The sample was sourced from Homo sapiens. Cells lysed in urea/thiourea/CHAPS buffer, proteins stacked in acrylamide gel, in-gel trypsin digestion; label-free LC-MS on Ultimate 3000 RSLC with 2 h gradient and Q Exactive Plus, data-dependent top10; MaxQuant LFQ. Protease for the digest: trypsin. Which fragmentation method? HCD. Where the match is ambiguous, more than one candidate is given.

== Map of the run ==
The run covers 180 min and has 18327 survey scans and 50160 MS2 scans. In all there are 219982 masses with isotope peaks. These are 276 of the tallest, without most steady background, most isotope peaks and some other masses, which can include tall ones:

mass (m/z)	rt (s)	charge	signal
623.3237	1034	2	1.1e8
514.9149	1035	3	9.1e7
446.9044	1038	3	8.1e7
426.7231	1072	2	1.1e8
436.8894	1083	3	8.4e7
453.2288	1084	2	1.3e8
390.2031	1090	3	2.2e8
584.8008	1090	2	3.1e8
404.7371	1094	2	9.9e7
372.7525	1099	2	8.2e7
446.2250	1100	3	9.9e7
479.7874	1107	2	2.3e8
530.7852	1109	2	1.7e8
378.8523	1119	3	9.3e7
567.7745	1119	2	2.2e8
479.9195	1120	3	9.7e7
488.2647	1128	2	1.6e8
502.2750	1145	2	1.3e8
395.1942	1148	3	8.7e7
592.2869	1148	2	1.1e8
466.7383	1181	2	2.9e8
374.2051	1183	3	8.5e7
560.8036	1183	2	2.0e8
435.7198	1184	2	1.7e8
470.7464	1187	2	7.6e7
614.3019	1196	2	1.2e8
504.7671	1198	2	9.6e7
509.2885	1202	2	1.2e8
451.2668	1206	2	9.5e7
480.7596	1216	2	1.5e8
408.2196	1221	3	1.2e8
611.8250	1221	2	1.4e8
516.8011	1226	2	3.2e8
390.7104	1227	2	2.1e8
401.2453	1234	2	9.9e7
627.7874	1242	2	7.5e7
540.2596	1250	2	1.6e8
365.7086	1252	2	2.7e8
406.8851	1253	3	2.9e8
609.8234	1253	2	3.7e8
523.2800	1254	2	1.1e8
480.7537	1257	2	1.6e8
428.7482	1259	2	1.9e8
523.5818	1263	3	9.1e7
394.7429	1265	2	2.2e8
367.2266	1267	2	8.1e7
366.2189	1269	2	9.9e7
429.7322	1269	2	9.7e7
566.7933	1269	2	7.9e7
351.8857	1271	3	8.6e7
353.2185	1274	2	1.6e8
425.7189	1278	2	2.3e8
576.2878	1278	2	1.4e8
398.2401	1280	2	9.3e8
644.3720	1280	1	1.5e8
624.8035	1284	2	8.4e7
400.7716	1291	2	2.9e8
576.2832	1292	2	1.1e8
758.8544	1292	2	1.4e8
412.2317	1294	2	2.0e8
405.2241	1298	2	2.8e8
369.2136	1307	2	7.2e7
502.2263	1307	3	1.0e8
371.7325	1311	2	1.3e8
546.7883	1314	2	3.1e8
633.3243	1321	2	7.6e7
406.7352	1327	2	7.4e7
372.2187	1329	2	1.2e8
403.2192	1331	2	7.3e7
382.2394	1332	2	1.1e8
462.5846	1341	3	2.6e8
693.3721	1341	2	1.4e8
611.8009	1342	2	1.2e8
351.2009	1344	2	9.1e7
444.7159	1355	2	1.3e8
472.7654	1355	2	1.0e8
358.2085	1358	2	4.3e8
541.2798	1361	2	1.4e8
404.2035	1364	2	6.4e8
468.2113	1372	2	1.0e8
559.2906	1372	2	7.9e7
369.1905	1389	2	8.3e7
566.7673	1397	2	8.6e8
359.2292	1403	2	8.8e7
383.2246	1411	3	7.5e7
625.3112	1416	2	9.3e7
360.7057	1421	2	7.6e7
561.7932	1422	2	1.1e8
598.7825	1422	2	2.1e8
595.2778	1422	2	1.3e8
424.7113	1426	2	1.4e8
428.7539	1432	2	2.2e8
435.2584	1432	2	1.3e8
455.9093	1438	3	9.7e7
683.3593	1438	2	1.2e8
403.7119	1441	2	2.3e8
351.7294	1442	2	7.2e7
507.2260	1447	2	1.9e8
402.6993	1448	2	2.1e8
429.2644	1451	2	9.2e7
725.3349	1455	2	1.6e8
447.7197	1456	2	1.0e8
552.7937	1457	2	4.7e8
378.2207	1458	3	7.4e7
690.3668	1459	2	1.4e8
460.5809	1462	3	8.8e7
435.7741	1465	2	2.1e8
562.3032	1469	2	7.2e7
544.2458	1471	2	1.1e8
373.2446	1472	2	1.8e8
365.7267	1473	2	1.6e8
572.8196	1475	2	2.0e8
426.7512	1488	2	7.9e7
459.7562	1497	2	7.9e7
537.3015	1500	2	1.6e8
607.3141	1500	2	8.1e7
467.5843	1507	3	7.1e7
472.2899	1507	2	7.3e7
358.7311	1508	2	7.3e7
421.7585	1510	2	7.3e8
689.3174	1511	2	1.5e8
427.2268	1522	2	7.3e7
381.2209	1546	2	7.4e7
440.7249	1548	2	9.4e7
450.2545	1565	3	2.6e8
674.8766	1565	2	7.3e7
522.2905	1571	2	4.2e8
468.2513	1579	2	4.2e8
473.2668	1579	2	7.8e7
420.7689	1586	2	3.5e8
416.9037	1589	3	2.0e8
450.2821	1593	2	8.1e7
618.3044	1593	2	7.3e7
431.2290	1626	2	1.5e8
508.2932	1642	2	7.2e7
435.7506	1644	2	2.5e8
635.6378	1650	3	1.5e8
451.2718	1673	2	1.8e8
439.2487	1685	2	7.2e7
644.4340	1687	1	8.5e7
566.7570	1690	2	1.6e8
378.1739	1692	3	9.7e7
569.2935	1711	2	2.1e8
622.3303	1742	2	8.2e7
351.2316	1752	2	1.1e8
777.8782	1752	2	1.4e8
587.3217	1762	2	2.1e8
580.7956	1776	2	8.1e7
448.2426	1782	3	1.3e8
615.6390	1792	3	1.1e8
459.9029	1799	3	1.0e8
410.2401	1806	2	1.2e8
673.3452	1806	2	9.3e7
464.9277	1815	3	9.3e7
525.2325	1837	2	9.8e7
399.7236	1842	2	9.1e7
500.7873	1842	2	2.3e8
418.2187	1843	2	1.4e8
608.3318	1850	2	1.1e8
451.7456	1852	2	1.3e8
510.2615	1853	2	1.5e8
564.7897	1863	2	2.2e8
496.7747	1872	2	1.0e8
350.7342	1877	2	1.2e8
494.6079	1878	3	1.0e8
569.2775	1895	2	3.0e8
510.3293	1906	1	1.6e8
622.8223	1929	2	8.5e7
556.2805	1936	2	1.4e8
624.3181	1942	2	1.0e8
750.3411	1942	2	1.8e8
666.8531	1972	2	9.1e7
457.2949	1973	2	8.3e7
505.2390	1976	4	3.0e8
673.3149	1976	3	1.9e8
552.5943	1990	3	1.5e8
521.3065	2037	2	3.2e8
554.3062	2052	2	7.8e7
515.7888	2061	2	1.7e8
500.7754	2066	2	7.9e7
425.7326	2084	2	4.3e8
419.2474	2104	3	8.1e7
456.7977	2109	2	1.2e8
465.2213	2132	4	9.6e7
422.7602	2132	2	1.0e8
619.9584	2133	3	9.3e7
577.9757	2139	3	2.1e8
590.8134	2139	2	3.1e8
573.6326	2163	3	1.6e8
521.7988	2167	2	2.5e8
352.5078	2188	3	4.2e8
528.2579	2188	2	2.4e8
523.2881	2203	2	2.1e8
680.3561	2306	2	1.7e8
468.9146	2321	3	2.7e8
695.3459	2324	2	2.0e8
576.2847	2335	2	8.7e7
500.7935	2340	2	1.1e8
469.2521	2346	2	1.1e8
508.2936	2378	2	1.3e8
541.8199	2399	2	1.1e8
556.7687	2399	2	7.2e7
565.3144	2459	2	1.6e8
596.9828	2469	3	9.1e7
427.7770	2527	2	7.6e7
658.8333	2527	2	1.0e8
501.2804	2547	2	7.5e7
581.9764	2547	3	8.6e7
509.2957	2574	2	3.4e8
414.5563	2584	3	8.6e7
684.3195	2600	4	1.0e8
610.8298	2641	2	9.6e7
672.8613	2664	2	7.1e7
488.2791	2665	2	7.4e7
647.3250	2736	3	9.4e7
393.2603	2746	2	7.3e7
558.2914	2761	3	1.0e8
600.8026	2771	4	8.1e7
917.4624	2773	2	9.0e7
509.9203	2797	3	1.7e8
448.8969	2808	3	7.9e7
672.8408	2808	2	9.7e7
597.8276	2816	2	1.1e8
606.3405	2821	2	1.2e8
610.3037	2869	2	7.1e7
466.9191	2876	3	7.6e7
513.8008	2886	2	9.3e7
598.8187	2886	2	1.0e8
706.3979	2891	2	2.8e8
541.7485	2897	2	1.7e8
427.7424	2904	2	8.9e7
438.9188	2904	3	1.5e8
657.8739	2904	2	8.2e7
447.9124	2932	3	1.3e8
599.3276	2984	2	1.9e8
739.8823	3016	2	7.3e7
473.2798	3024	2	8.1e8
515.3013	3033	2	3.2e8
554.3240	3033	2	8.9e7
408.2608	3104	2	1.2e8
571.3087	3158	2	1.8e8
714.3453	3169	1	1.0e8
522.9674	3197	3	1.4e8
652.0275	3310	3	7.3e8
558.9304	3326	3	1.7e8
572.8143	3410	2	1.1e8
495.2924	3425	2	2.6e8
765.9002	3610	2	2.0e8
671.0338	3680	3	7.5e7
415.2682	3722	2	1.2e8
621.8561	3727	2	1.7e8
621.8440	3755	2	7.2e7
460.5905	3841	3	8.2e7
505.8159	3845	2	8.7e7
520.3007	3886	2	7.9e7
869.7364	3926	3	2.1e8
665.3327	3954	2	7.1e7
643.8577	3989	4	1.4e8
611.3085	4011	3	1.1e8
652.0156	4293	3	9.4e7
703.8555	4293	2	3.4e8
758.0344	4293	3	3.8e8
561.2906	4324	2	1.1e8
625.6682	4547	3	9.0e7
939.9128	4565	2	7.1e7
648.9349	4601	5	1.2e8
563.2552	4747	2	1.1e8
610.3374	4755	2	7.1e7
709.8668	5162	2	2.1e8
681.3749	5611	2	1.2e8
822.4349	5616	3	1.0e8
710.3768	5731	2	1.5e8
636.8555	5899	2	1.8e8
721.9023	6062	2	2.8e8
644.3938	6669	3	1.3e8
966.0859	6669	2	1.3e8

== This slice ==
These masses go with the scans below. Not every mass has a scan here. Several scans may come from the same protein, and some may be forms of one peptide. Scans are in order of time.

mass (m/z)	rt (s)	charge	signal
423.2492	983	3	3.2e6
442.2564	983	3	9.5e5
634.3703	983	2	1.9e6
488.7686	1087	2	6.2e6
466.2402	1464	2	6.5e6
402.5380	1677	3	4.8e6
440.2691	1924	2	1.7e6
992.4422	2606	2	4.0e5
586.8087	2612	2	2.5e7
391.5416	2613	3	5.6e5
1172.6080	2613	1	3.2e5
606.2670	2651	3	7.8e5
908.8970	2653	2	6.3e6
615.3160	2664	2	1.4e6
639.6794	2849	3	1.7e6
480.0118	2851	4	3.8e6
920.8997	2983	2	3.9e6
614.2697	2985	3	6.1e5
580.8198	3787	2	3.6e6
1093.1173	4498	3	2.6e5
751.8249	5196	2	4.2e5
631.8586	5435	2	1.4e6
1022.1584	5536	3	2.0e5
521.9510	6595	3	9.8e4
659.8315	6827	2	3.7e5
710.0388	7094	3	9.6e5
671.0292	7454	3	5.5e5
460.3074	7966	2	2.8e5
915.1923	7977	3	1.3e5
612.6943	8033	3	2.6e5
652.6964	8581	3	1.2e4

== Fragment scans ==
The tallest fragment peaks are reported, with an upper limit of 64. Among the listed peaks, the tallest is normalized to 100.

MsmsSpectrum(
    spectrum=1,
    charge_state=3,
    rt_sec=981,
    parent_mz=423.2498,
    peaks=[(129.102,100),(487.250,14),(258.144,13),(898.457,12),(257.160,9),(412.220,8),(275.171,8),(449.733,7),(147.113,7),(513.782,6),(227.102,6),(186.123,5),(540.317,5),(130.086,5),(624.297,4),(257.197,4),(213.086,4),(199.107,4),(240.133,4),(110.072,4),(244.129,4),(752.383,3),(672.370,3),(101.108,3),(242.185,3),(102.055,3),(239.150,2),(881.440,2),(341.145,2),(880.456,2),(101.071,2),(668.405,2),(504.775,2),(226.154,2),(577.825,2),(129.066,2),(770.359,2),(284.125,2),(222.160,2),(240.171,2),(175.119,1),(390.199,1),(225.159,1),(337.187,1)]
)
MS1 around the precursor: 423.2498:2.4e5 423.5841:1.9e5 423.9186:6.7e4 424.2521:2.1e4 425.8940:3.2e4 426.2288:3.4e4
Fragment annotation:
147.11: y1 +K
275.17: y2 +Q
390.20: y3 +D
487.25: y4 +P
244.13: y4^2
672.37: y6 +GK
898.46: y8 +PE
449.73: y8^2
513.78: y9^2 +K
577.83: y10^2 +K
242.19: b2 +IK
129.10: y1-18
130.09: y1-17
257.16: y2-18
258.14: y2-17
880.46: y8-18
881.44: y8-17
504.78: y9-18^2
225.16: b2-17
284.13: internal PEG
341.15: internal PDQ
412.22: internal KPEG
624.30: internal PEGKPD
101.07: imm Q
101.11: imm K
102.06: imm E
Best hit: IKKPEGKPDQK [very strong, 99%]

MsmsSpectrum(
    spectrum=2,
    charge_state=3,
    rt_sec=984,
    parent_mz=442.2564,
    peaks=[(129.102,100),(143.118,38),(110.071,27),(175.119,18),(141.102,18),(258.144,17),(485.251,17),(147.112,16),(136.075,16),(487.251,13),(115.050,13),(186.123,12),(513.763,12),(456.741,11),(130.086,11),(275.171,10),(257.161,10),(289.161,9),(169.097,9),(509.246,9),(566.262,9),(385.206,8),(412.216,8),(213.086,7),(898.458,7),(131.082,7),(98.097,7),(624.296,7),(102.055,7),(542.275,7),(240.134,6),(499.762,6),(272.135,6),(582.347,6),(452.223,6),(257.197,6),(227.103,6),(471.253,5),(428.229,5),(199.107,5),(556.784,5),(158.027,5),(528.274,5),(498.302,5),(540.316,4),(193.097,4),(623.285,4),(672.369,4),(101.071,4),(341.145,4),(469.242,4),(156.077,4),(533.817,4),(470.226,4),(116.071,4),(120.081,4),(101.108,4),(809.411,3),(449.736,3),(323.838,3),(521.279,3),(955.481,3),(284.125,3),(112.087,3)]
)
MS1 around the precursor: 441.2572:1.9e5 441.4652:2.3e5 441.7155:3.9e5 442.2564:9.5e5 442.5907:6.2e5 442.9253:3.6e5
Against scan 1, the neutral mass is about 57.02 Da heavier. Shared peaks include scan 1's y1, y2, y4, y6, y8 and y8^2.
Fragment annotation:
147.11: y1 +K
275.17: y2 +Q
487.25: y4 +PD
672.37: y6 +GK
898.46: y8 +PE
449.74: y8^2
129.10: y1-18
130.09: y1-17
257.16: y2-18
258.14: y2-17
469.24: y4-18
470.23: y4-17
141.10: b2-18^2
143.12: a1
284.13: internal PEG
341.15: internal PDQ
412.22: internal KPEG
624.30: internal PEGKPD
101.07: imm Q
101.11: imm K
102.06: imm E
Best hit: (cam)-IKKPEGKPDQK [weak, 50%]; or IKK(cam)PEGKPDQK [very weak, 10%]; or IK(cam)KPEGKPDQK [very weak, 10%]
The site of the modification is ambiguous.

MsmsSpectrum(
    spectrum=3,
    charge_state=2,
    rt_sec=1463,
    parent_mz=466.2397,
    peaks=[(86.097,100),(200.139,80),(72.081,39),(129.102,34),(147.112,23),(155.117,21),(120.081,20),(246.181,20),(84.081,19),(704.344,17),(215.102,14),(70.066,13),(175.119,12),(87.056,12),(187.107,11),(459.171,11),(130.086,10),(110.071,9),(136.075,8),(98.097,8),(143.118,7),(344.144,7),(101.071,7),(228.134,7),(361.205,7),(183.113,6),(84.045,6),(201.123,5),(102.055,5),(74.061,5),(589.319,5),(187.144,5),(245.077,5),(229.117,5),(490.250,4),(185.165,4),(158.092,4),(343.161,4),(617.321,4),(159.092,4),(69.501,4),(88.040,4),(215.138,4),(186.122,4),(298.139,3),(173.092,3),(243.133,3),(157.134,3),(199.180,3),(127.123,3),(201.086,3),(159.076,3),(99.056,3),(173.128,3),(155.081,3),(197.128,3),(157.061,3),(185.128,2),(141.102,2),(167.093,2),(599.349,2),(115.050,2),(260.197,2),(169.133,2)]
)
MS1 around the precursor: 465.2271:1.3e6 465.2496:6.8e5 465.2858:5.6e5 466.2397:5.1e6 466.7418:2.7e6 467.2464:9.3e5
Fragment annotation:
147.11: y1 +K
246.18: y2 +V
361.21: y3 +D
490.25: y4 +E
589.32: y5 +V
704.34: y6 +D
115.05: b1 +(cam)-G
228.13: b2 +L
343.16: b3 +D
129.10: y1-18
130.09: y1-17
87.06: a1
200.14: a2
187.11: internal DV-28
201.12: internal LD-28
215.10: internal DV
229.12: internal LD
245.08: internal ED
344.14: internal DVE
459.17: internal DVED
72.08: imm V
84.05: imm E-18
84.08: imm K-17
86.10: imm L/I
88.04: imm D
102.06: imm E
Best hit: (cam)-GLDVEDVK [strong, 85%]

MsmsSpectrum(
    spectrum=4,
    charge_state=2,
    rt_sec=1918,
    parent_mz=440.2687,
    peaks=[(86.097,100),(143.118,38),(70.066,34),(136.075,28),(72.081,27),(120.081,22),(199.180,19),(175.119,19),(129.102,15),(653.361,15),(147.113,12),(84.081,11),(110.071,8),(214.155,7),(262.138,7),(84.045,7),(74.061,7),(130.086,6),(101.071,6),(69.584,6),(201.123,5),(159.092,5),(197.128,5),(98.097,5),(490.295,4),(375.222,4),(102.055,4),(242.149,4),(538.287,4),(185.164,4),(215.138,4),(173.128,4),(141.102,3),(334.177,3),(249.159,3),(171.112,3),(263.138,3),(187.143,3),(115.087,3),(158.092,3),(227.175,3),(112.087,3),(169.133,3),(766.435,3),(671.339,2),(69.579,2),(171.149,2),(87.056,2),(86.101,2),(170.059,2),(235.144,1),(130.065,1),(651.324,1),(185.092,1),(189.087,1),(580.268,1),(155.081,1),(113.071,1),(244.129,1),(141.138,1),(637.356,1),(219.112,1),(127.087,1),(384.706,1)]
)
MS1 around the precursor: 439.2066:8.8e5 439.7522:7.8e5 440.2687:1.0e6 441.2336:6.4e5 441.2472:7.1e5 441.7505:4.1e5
Fragment annotation:
175.12: y1 +R
490.30: y4 +TTL
653.36: y5 +Y
227.18: b2 +LL
158.09: y1-17
199.18: a2
74.06: imm T
86.10: imm L/I
112.09: imm R-17
136.08: imm Y
Best hit: LLYTTLR [very strong, 98%]

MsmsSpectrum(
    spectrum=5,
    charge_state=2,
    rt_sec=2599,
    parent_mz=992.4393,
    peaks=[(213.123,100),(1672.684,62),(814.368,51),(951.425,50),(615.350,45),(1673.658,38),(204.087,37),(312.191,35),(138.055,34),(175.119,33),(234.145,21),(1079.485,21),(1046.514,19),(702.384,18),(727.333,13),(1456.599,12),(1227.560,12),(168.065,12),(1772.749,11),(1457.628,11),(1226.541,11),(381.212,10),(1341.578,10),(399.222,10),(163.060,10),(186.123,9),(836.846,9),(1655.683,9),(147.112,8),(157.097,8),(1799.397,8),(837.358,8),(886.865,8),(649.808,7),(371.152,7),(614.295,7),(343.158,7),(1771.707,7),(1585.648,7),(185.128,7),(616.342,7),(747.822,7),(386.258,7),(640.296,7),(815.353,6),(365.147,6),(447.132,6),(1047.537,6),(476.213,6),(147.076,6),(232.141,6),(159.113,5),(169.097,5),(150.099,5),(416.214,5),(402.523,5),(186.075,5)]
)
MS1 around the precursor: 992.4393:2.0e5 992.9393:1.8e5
Fragment annotation:
175.12: y1 +R
640.30: y5
727.33: y6 +S
814.37: y7 +S
951.43: y8 +H
476.21: y8^2
1079.49: y9 +Q
1226.54: y10 +F
1341.58: y11 +D
1456.60: y12 +D
1585.65: y13 +E
1672.68: y14 +S
836.85: y14^2
213.12: b2 +(ac)-AV
312.19: b3 +V
399.22: b4 +S
381.21: b4-18
185.13: a2
447.13: internal SEDD
Best hit: (ac)-AVVSEDDFQHSSNSTYR [very strong, 99%]

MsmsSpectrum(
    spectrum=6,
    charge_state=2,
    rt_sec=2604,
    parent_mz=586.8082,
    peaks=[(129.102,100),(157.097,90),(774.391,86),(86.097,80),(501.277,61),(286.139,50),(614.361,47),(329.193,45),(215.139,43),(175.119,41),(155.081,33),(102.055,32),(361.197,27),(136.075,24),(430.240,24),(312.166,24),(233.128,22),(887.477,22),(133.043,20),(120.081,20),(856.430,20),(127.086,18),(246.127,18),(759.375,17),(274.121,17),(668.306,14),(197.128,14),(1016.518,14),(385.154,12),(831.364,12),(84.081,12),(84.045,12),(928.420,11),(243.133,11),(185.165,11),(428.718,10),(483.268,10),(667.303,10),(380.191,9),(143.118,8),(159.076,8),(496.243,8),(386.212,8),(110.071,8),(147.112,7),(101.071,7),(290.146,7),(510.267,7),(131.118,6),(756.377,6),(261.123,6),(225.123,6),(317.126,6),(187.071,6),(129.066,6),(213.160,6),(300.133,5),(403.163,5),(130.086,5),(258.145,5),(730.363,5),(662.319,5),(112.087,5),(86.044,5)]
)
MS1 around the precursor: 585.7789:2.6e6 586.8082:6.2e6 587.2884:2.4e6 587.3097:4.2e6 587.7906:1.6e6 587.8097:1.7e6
Fragment annotation:
175.12: y1 +R
329.19: y3 +PG
430.24: y4 +T
501.28: y5 +A
614.36: y6 +I
774.39: y7 +C(cam)
887.48: y8 +I
1016.52: y9 +E
157.10: b2 +GV
286.14: b3 +E
312.17: y3-17
483.27: y5-18
756.38: y7-18
129.10: a2
258.15: a3
127.09: internal PG-28
155.08: internal PG
215.14: internal EI-28
225.12: internal EI-18
243.13: internal EI
246.13: internal IC(cam)-28
274.12: internal IC(cam)
385.15: internal EIC(cam)-18
403.16: internal EIC(cam)
84.05: imm E-18
86.10: imm L/I
102.06: imm E
112.09: imm R-17
133.04: imm C(cam)
Best hit: GVEIC(cam)IATPGR [very strong, 99%]

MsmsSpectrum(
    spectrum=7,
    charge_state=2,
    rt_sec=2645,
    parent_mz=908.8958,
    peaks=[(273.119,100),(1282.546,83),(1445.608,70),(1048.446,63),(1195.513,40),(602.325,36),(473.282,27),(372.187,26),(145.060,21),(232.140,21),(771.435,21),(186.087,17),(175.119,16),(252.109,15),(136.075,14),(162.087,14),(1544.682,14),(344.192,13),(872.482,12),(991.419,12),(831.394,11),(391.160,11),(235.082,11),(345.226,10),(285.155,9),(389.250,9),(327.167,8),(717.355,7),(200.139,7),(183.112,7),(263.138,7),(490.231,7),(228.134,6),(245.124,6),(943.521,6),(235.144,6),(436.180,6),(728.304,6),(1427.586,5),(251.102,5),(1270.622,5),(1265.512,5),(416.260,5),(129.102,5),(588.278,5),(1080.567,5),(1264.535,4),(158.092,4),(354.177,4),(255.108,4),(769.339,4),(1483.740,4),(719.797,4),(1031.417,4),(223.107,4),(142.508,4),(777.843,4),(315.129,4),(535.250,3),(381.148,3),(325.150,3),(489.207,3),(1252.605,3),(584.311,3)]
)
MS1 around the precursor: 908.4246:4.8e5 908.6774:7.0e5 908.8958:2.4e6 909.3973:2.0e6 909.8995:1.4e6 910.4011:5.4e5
Fragment annotation:
175.12: y1 +R
232.14: y2 +G
345.23: y3 +L
416.26: y4 +A
473.28: y5 +G
602.33: y6 +E
717.36: y7 +D
831.39: y8 +N
991.42: y9 +C(cam)
1048.45: y10 +G
1195.51: y11 +F
1282.55: y12 +S
1445.61: y13 +Y
1544.68: y14 +V
145.06: b2 +SG
273.12: b3 +Q
372.19: b4 +V
535.25: b5 +Y
158.09: y1-17
584.31: y6-18
1031.42: y10-17
1264.54: y12-18
1265.51: y12-17
1427.59: y13-18
255.11: b3-18
354.18: b4-18
245.12: a3
344.19: a4
186.09: internal GQ
200.14: internal QV-28
223.11: internal YS-28
228.13: internal QV
235.14: internal VY-28
251.10: internal YS
263.14: internal VY
285.16: internal GQV
136.08: imm Y
Best hit: SGQVYSFGC(cam)NDEGALGR [very strong, 99%]

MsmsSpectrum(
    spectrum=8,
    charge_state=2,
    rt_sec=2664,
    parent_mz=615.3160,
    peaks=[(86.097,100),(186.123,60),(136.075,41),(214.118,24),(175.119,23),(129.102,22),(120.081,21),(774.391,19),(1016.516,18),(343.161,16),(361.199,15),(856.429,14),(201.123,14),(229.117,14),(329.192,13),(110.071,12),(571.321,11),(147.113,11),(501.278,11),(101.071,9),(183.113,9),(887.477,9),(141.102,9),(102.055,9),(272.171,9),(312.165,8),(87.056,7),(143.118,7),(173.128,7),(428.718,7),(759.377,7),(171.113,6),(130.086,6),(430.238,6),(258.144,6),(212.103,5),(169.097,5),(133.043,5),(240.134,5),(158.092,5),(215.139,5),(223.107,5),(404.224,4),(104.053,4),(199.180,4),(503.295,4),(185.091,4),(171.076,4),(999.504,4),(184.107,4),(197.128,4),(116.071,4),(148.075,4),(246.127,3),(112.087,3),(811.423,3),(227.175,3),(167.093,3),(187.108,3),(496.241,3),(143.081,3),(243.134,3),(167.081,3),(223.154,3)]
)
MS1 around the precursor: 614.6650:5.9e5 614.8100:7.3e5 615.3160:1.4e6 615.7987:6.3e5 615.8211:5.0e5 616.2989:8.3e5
Relative to scan 6, this peptide measures about 57.02 Da heavier. The peaks in common include scan 6's y1, y3, y4, y5, y7, y8 and y9. Shifted by that mass: scan 6's b2 to 214.12, b3 to 343.16.
Fragment annotation:
175.12: y1 +R
329.19: y3 +PG
430.24: y4 +T
501.28: y5 +A
774.39: y7 +C(cam)I
887.48: y8 +I
1016.52: y9 +E
214.12: b2 +(cam)-GV
343.16: b3 +E
158.09: y1-17
312.17: y3-17
87.06: a1
186.12: a2
201.12: internal VE-28
215.14: internal EI-28
229.12: internal VE
243.13: internal EI
86.10: imm L/I
102.06: imm E
112.09: imm R-17
133.04: imm C(cam)
Best hit: (cam)-GVEIC(cam)IATPGR [moderate, 70%]

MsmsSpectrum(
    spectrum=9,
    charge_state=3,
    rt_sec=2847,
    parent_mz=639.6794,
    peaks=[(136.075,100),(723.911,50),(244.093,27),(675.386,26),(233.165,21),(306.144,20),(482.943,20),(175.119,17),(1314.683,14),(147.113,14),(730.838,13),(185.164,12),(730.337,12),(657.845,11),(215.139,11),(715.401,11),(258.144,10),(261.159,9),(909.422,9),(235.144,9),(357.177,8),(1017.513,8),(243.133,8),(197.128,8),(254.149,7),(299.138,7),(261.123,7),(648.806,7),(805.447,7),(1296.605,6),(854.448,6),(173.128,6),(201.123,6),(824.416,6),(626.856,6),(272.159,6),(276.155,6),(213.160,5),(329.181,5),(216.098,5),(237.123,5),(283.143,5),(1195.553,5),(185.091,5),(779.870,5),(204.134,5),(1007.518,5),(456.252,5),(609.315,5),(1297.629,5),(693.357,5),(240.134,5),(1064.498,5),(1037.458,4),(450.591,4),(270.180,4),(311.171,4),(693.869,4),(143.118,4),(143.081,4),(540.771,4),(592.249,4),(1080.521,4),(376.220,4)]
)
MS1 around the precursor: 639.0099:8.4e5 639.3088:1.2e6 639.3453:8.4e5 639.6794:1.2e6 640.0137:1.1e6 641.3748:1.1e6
Fragment annotation:
175.12: y1 +R
854.45: y7
1017.51: y8 +Y
609.32: y10^2 +SI
1314.68: y11 +P
657.85: y11^2
693.36: y12^2 +A
261.16: b2 +IF
233.17: a2
254.15: internal ASI-18
272.16: internal ASI
306.14: internal FAS
136.08: imm Y
Best hit: IFASIAPSIYGHEDIKR [very strong, 99%]
Looks chimeric with: GGELVYTDSEARDVFEK/3 at m/z 638.97, with y1 147.11, b3 244.09, y2 276.16, b4 357.18, y10 1195.55, y11 1296.61

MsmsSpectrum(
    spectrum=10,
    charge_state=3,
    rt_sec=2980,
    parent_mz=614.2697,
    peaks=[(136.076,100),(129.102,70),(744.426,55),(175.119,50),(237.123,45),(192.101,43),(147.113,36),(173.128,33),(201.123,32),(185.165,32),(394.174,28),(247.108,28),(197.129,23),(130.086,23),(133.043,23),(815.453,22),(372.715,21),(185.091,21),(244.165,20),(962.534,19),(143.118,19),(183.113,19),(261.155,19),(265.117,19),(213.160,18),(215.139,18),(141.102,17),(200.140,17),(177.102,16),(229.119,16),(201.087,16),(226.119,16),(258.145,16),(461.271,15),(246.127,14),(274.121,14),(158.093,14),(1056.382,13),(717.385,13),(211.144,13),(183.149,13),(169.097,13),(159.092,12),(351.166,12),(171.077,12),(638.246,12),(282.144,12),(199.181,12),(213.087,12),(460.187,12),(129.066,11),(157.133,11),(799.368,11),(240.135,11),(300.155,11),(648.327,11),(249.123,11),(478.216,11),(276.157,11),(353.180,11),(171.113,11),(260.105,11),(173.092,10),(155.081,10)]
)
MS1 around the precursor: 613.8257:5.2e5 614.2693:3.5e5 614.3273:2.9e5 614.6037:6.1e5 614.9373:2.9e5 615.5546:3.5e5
Fragment annotation:
147.11: y1 +K
276.16: y2 +E
478.22: y4 +SD
638.25: y5 +C(cam)
1056.38: y9
201.09: b2 +EA
300.16: b3 +V
460.19: b4 +C(cam)
129.10: y1-18
130.09: y1-17
258.15: y2-18
282.14: b3-18
173.09: a2
133.04: imm C(cam)
Best hit: EAVC(cam)IVLSDDTC(cam)SDEK [strong, 90%]

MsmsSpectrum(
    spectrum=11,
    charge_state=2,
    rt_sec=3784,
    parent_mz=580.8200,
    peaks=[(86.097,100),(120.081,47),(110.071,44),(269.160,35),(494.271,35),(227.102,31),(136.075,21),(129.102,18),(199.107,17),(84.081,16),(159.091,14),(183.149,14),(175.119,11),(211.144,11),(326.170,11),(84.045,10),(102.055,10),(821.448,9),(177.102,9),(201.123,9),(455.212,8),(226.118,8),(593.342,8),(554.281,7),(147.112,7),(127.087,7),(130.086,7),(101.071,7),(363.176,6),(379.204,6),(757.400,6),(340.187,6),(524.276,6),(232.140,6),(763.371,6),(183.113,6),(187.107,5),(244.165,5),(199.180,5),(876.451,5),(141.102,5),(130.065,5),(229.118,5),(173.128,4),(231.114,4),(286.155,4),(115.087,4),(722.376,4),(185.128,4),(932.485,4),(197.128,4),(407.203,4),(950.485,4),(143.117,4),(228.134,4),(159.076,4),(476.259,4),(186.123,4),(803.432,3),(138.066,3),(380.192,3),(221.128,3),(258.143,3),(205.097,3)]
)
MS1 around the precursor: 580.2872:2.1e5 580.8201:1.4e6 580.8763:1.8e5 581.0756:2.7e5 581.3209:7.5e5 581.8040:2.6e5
Fragment annotation:
269.16: y2 +HL
494.27: y4 +PQ
593.34: y5 +V
722.38: y6 +E
821.45: y7 +V
950.49: y8 +E
524.28: y9^2 +P
211.14: b2 +LP
340.19: b3 +E
380.19: y3-17
476.26: y4-18
803.43: y7-18
932.49: y8-18
183.15: a2
197.13: internal VP
199.11: internal PE-28
201.12: internal EV-28
226.12: internal PQ
227.10: internal PE
229.12: internal EV
326.17: internal PEV
363.18: internal PQH
455.21: internal PEVE
554.28: internal PEVEV
84.05: imm E-18
86.10: imm L/I
101.07: imm Q
102.06: imm E
110.07: imm H
Best hit: LPEVEVPQHL [very strong, 99%]

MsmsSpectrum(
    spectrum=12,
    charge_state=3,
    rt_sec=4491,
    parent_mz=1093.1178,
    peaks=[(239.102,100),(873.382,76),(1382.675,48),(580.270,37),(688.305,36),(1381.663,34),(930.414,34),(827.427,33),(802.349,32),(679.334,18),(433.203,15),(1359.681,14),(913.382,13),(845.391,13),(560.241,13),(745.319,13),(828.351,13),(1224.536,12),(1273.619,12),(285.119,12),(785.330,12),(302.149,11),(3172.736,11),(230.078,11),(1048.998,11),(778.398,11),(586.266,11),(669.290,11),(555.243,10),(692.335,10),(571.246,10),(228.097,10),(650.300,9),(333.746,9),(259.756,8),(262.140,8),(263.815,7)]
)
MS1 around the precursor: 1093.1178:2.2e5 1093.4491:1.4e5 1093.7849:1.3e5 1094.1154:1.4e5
Fragment annotation:
239.10: y2 +YG
302.15: b2 +(cam)-FP
560.24: b5 +SGN
688.31: b6 +Q
745.32: b7 +G
802.35: b8 +G
873.38: b9 +A
930.41: b10 +G
785.33: b8-17
913.38: b10-17
1224.54: b13-18
845.39: a9
230.08: internal DN
Best hit: (cam)-FPSGNQGGAGPSQGSGGGTGGSVYTEDNDDDLYG [weak, 40%]

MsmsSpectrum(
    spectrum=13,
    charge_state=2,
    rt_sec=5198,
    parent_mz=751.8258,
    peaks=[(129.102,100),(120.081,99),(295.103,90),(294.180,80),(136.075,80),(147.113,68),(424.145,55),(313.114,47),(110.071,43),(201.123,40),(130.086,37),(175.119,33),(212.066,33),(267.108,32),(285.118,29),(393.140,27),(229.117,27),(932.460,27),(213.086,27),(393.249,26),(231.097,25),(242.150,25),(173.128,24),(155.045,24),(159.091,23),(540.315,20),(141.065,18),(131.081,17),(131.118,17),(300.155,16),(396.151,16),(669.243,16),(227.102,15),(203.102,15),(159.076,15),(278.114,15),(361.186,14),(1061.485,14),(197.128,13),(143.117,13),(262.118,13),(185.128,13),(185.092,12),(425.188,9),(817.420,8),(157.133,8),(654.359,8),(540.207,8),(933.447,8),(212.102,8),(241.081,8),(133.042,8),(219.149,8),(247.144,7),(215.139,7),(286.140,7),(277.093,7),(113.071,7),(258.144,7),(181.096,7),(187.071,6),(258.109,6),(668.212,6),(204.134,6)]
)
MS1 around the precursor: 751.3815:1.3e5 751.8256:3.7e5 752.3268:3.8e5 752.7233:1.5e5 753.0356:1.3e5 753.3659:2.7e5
Fragment annotation:
147.11: y1 +K
294.18: y2 +F
393.25: y3 +V
540.32: y4 +F
654.36: y5 +N
817.42: y6 +Y
932.46: y7 +D
1061.49: y8 +E
155.05: b2 +GN(-nh3)
212.07: b3 +G
313.11: b4 +T
129.10: y1-18
130.09: y1-17
295.10: b4-18
424.15: b5-18
668.21: b7-18
285.12: a4
131.08: internal GT-28
141.07: internal GT-18
159.08: internal GT
203.10: internal TE-28
213.09: internal TE-18
219.15: internal FV-28
231.10: internal TE
247.14: internal FV
262.12: internal NF
278.11: internal YN
361.19: internal NFV
393.14: internal DYN
540.21: internal DYNF
120.08: imm F
136.08: imm Y
Best hit: GN(-nh3)GTEEDYNFVFK [moderate, 70%]

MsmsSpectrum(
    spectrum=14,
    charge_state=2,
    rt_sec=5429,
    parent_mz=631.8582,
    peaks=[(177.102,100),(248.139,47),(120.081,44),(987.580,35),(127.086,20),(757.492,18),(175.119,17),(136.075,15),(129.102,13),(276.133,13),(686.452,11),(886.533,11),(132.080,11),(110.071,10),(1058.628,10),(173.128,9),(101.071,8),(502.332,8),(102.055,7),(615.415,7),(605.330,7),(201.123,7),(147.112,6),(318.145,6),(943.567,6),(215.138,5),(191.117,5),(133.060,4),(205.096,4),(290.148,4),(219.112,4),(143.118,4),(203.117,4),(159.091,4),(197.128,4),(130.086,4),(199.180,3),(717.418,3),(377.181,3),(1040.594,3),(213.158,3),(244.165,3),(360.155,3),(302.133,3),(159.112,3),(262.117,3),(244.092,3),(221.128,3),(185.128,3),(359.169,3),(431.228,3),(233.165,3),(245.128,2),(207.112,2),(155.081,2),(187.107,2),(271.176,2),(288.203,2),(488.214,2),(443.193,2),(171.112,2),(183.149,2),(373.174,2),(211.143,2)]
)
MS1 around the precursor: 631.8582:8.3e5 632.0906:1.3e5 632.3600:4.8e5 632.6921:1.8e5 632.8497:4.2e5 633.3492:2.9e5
Fragment annotation:
175.12: y1 +R
288.20: y2 +L
502.33: y4 +TI
615.42: y5 +I
686.45: y6 +A
757.49: y7 +A
886.53: y8 +E
987.58: y9 +T
1058.63: y10 +A
205.10: b1 +(cam)-F
276.13: b2 +A
377.18: b3 +T
271.18: y2-17
1040.59: y10-18
359.17: b3-18
488.21: b4-18
177.10: a1
248.14: a2
185.13: internal AI
197.13: internal IT-18
215.14: internal IT
302.13: internal ATE
373.17: internal ATEA
102.06: imm E
120.08: imm F
Best hit: (cam)-FATEAAITILR [strong, 85%]

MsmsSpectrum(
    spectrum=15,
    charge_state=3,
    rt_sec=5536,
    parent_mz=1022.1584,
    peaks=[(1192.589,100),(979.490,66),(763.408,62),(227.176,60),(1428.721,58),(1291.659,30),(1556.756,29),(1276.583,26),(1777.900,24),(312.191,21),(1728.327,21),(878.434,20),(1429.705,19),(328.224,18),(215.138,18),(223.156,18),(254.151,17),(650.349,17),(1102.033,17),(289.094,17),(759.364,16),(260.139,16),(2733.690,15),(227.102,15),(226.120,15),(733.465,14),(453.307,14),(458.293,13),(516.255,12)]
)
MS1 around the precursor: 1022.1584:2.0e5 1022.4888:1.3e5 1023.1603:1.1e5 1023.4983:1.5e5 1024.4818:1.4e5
Fragment annotation:
763.41: y6
878.43: y7 +D
979.49: y8 +T
1192.59: y10 +NV
1291.66: y11 +V
1428.72: y12 +H
1556.76: y13 +Q
227.18: b2 +LL
328.22: b3 +T
215.14: internal LT
289.09: internal C(cam)Q
Best hit: LLTWC(cam)QQQTEGYQHVNVTDLTTSWR [strong, 90%]

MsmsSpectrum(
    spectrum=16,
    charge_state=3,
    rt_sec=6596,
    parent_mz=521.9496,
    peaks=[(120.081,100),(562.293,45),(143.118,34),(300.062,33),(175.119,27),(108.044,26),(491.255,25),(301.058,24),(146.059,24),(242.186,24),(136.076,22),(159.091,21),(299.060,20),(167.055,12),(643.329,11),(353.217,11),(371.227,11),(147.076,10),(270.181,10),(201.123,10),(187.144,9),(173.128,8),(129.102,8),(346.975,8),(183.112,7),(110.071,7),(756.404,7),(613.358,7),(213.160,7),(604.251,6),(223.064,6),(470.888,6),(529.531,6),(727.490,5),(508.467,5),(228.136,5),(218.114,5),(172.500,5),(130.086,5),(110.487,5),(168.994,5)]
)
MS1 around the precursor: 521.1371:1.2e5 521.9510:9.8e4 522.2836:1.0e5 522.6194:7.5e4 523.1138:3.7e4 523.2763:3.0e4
Fragment annotation:
175.12: y1 +R
491.26: y4 +STQ
562.29: y5 +A
270.18: b2 +(cam)-LV
371.23: b3 +T
613.36: b5 +LE
353.22: b3-18
143.12: a1
242.19: a2
173.13: internal VT-28
183.11: internal VT-18
201.12: internal VT
120.08: imm F
Best hit: (cam)-LVTLEEFLASTQR [moderate, 70%]

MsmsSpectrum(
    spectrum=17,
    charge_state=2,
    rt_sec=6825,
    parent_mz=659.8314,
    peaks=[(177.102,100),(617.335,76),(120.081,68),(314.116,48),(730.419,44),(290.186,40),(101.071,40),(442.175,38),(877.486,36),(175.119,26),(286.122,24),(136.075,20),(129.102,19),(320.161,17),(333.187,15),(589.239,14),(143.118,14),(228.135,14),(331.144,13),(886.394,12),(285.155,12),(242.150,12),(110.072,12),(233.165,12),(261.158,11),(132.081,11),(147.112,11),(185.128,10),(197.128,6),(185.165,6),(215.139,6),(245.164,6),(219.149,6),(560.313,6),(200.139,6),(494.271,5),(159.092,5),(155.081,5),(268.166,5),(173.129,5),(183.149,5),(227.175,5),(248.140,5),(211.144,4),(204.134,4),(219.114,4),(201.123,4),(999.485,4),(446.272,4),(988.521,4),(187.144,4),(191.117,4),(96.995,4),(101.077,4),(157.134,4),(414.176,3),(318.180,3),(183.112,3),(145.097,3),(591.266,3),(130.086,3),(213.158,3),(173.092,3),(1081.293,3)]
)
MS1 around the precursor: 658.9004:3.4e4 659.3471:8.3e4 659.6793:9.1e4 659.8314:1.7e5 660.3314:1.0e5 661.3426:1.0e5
Fragment annotation:
175.12: y1 +R
333.19: y3 +AS
446.27: y4 +I
560.31: y5 +N
617.34: y6 +G
730.42: y7 +L
877.49: y8 +F
988.52: y9 +Q(-nh3)
331.14: b3 +C(cam)GL
442.18: b4 +Q(-nh3)
589.24: b5 +F
285.16: internal LGN
318.18: internal FLG
120.08: imm F
Best hit: C(cam)GLQ(-nh3)FLGNIASR [moderate, 70%]

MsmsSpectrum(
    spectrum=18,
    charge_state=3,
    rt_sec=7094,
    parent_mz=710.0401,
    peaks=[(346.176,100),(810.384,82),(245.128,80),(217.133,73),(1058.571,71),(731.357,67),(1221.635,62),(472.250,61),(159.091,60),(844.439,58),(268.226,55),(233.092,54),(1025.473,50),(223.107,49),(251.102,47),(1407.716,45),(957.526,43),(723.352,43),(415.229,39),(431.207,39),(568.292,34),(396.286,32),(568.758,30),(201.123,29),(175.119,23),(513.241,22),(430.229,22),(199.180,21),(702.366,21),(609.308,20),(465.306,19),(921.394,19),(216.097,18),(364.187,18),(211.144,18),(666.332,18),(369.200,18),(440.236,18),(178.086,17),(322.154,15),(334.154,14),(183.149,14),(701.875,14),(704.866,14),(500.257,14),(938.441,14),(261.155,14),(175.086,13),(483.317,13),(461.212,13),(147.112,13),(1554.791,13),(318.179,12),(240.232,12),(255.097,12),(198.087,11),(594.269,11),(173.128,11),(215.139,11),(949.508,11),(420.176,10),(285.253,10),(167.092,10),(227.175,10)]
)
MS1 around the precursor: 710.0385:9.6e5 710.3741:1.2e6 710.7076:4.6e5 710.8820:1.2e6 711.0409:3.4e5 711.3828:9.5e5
Fragment annotation:
175.12: y1 +R
369.20: y2 +H(cam)
440.24: y3 +A
568.29: y4 +Q
731.36: y5 +Y
844.44: y6 +L
957.53: y7 +L
1058.57: y8 +T
1221.64: y9 +Y
1407.72: y10 +W
1554.79: y11 +F
251.10: b2 +YS
364.19: b3 +L
233.09: b2-18
346.18: b3-18
223.11: a2
173.13: internal SL-28
183.15: internal LP-28
199.18: internal LL-28
201.12: internal SL
211.14: internal LP
215.14: internal TL
217.13: internal PF-28
227.18: internal LL
245.13: internal PF
334.15: internal FW
431.21: internal PFW
594.27: internal PFWY
159.09: imm W
Best hit: YSLLPFWYTLLYQAH(cam)R [strong, 90%]

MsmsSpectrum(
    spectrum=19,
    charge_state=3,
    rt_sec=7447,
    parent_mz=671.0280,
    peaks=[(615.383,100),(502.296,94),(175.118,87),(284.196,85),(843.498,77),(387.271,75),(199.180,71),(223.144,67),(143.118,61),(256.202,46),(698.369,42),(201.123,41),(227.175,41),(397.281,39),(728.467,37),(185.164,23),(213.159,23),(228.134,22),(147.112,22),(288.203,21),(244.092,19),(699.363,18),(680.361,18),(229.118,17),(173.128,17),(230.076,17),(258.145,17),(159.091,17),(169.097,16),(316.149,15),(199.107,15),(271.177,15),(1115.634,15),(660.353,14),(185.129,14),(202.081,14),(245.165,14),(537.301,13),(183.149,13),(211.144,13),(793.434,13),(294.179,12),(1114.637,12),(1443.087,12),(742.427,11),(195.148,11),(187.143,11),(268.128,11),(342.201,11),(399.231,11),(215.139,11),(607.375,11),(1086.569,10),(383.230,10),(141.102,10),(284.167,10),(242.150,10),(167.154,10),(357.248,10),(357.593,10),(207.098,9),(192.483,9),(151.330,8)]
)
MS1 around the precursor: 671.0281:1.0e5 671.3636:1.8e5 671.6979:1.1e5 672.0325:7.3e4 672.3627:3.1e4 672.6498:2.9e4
Fragment annotation:
175.12: y1 +R
288.20: y2 +I
387.27: y3 +V
502.30: y4 +D
615.38: y5 +L
728.47: y6 +L
843.50: y7 +D
1086.57: y9 +DQ
169.10: b2 +AP
383.23: b4 +TI
698.37: b7 +SDL
271.18: y2-17
680.36: b7-18
793.43: b8-18
141.10: a2
242.15: a3
316.15: internal ISD
342.20: internal DLL
Best hit: APTISDLLNDQDLLDVIR [very strong, 99%]

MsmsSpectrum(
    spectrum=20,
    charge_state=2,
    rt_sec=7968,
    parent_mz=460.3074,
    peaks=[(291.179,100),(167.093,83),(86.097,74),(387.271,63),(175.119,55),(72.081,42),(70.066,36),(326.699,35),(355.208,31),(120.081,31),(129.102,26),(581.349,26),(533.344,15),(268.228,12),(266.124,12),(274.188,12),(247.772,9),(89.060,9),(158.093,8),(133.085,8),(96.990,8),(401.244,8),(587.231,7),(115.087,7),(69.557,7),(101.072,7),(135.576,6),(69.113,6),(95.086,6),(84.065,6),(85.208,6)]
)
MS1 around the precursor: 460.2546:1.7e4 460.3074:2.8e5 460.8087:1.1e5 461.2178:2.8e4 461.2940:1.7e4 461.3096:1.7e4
Fragment annotation:
175.12: y1 +R
387.27: y3 +VL
533.34: b4
158.09: y1-17
72.08: imm V
86.10: imm L/I
Best hit: YKKLVLR [moderate, 70%]

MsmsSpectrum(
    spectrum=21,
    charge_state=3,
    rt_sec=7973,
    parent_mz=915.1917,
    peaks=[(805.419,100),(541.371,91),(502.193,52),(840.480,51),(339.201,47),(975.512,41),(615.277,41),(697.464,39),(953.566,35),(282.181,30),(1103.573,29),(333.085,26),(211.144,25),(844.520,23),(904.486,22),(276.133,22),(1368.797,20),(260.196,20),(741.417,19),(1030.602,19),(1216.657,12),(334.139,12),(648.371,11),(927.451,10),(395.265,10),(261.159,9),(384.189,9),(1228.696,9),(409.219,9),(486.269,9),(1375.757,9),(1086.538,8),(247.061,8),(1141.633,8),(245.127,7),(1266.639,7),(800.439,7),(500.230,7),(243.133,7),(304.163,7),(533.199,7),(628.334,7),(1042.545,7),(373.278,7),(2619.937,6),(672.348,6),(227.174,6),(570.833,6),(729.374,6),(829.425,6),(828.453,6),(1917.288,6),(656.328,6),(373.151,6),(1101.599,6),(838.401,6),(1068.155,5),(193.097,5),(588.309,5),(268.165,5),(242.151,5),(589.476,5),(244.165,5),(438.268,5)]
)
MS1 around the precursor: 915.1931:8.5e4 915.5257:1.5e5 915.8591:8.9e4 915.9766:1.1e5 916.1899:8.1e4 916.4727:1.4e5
Fragment annotation:
260.20: y2 +LK
373.28: y3 +I
541.37: y5 +PA
697.46: y7 +GV
844.52: y8 +F
1030.60: y9 +W
1368.80: y12 +PLQ
628.33: b6
741.42: b7 +L
840.48: b8 +V
953.57: b9 +I
1228.70: b11 +FQ
1375.76: b12 +F
1141.63: y10-17
268.17: internal VPA
282.18: internal PAI
304.16: internal FGV
339.20: internal PLQ
395.27: internal PAIL
486.27: internal QFPL
672.35: internal PLQWF
729.37: internal PLQWFG
Best hit: KLEAADLVIFQFPLQWFGVPAILK [very strong, 99%]

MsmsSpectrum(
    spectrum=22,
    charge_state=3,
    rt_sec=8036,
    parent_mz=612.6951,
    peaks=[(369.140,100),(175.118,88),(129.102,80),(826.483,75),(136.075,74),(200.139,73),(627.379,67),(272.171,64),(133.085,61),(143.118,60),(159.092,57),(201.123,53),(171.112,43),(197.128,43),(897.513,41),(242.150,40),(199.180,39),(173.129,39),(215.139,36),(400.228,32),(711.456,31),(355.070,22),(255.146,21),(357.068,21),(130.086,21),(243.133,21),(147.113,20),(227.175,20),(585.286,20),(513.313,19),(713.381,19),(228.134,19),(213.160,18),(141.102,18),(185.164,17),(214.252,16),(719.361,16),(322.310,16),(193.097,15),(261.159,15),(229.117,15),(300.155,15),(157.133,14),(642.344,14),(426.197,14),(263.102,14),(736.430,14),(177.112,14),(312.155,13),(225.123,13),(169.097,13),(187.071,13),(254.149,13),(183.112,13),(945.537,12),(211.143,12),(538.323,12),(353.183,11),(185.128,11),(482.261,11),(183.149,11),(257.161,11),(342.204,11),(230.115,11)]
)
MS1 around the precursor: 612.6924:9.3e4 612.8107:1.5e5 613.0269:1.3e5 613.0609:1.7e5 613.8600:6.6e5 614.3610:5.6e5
Fragment annotation:
175.12: y1 +R
272.17: y2 +P
400.23: y3 +Q
513.31: y4 +L
257.16: y4^2
711.46: y6 +VV
897.51: y8 +AD
228.13: b2 +(cam)-GL
642.34: b6
713.38: b7 +A
255.15: y2-17
426.20: b4-18
200.14: a2
300.16: internal LAD
Best hit: (cam)-GLDTVVALLADVVLQPR [very weak, 35%]

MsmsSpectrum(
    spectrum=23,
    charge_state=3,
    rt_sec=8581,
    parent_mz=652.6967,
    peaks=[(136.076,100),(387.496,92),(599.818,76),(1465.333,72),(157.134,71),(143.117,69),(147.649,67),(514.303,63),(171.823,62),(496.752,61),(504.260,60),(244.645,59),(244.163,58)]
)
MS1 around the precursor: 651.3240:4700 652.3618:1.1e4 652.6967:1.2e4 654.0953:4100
Fragment annotation: no assignments
Best hit: unassigned

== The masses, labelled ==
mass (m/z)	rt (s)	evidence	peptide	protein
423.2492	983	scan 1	IKKPEGKPDQK	MATR3
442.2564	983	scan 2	(cam)-IKKPEGKPDQK (uncertain)	MATR3, if the peptide is right
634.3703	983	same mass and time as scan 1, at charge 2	IKKPEGKPDQK	MATR3
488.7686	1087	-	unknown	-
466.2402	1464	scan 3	(cam)-GLDVEDVK	DDX5 (or a close relative)
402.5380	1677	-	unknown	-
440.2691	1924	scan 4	LLYTTLR	NLRP2
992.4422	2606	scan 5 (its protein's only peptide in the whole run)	(ac)-AVVSEDDFQHSSNSTYR	SLC29A3 (rests on one peptide)
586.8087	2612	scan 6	GVEIC(cam)IATPGR	DDX5 (or a close relative)
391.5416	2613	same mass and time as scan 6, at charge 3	GVEIC(cam)IATPGR	DDX5 (or a close relative)
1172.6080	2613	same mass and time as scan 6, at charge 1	GVEIC(cam)IATPGR	DDX5 (or a close relative)
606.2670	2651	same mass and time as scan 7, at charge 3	SGQVYSFGC(cam)NDEGALGR	RCC1
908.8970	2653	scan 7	SGQVYSFGC(cam)NDEGALGR	RCC1
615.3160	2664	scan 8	(cam)-GVEIC(cam)IATPGR (uncertain)	DDX5 (or a close relative), if the peptide is right
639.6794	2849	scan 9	IFASIAPSIYGHEDIKR	MCM2
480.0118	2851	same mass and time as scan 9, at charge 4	IFASIAPSIYGHEDIKR	MCM2
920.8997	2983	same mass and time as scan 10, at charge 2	EAVC(cam)IVLSDDTC(cam)SDEK	VCP
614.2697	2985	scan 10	EAVC(cam)IVLSDDTC(cam)SDEK	VCP
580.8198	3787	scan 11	LPEVEVPQHL	NUCB1
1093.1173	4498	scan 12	(cam)-FPSGNQGGAGPSQGSGGGTGGSVYTEDNDDDLYG (only a guess)	VCP, if the peptide is right
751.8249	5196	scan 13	GN(-nh3)GTEEDYNFVFK (uncertain)	RAB25, if the peptide is right
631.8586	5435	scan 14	(cam)-FATEAAITILR	TCP1
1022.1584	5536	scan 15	LLTWC(cam)QQQTEGYQHVNVTDLTTSWR	MICAL2
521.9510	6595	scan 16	(cam)-LVTLEEFLASTQR (uncertain)	NUCB1, if the peptide is right
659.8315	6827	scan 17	C(cam)GLQ(-nh3)FLGNIASR (uncertain)	ATXN10, if the peptide is right
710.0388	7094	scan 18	YSLLPFWYTLLYQAH(cam)R	GANAB
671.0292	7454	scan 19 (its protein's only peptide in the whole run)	APTISDLLNDQDLLDVIR	EDARADD (rests on one peptide)
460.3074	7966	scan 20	YKKLVLR (uncertain)	MATR3, if the peptide is right
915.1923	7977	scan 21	KLEAADLVIFQFPLQWFGVPAILK	NQO1
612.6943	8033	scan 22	(cam)-GLDTVVALLADVVLQPR (only a guess)	PMPCA, if the peptide is right
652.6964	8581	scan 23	unknown	-

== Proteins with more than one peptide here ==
- Scans 3 and 6: 2 peptides of Probable ATP-dependent RNA helicase DDX5 (DDX5, P17844). These scans cover residues 217-227 and 404-411 of its 614 residues. Each could also come from a close relative. Scan 8 may belong here too.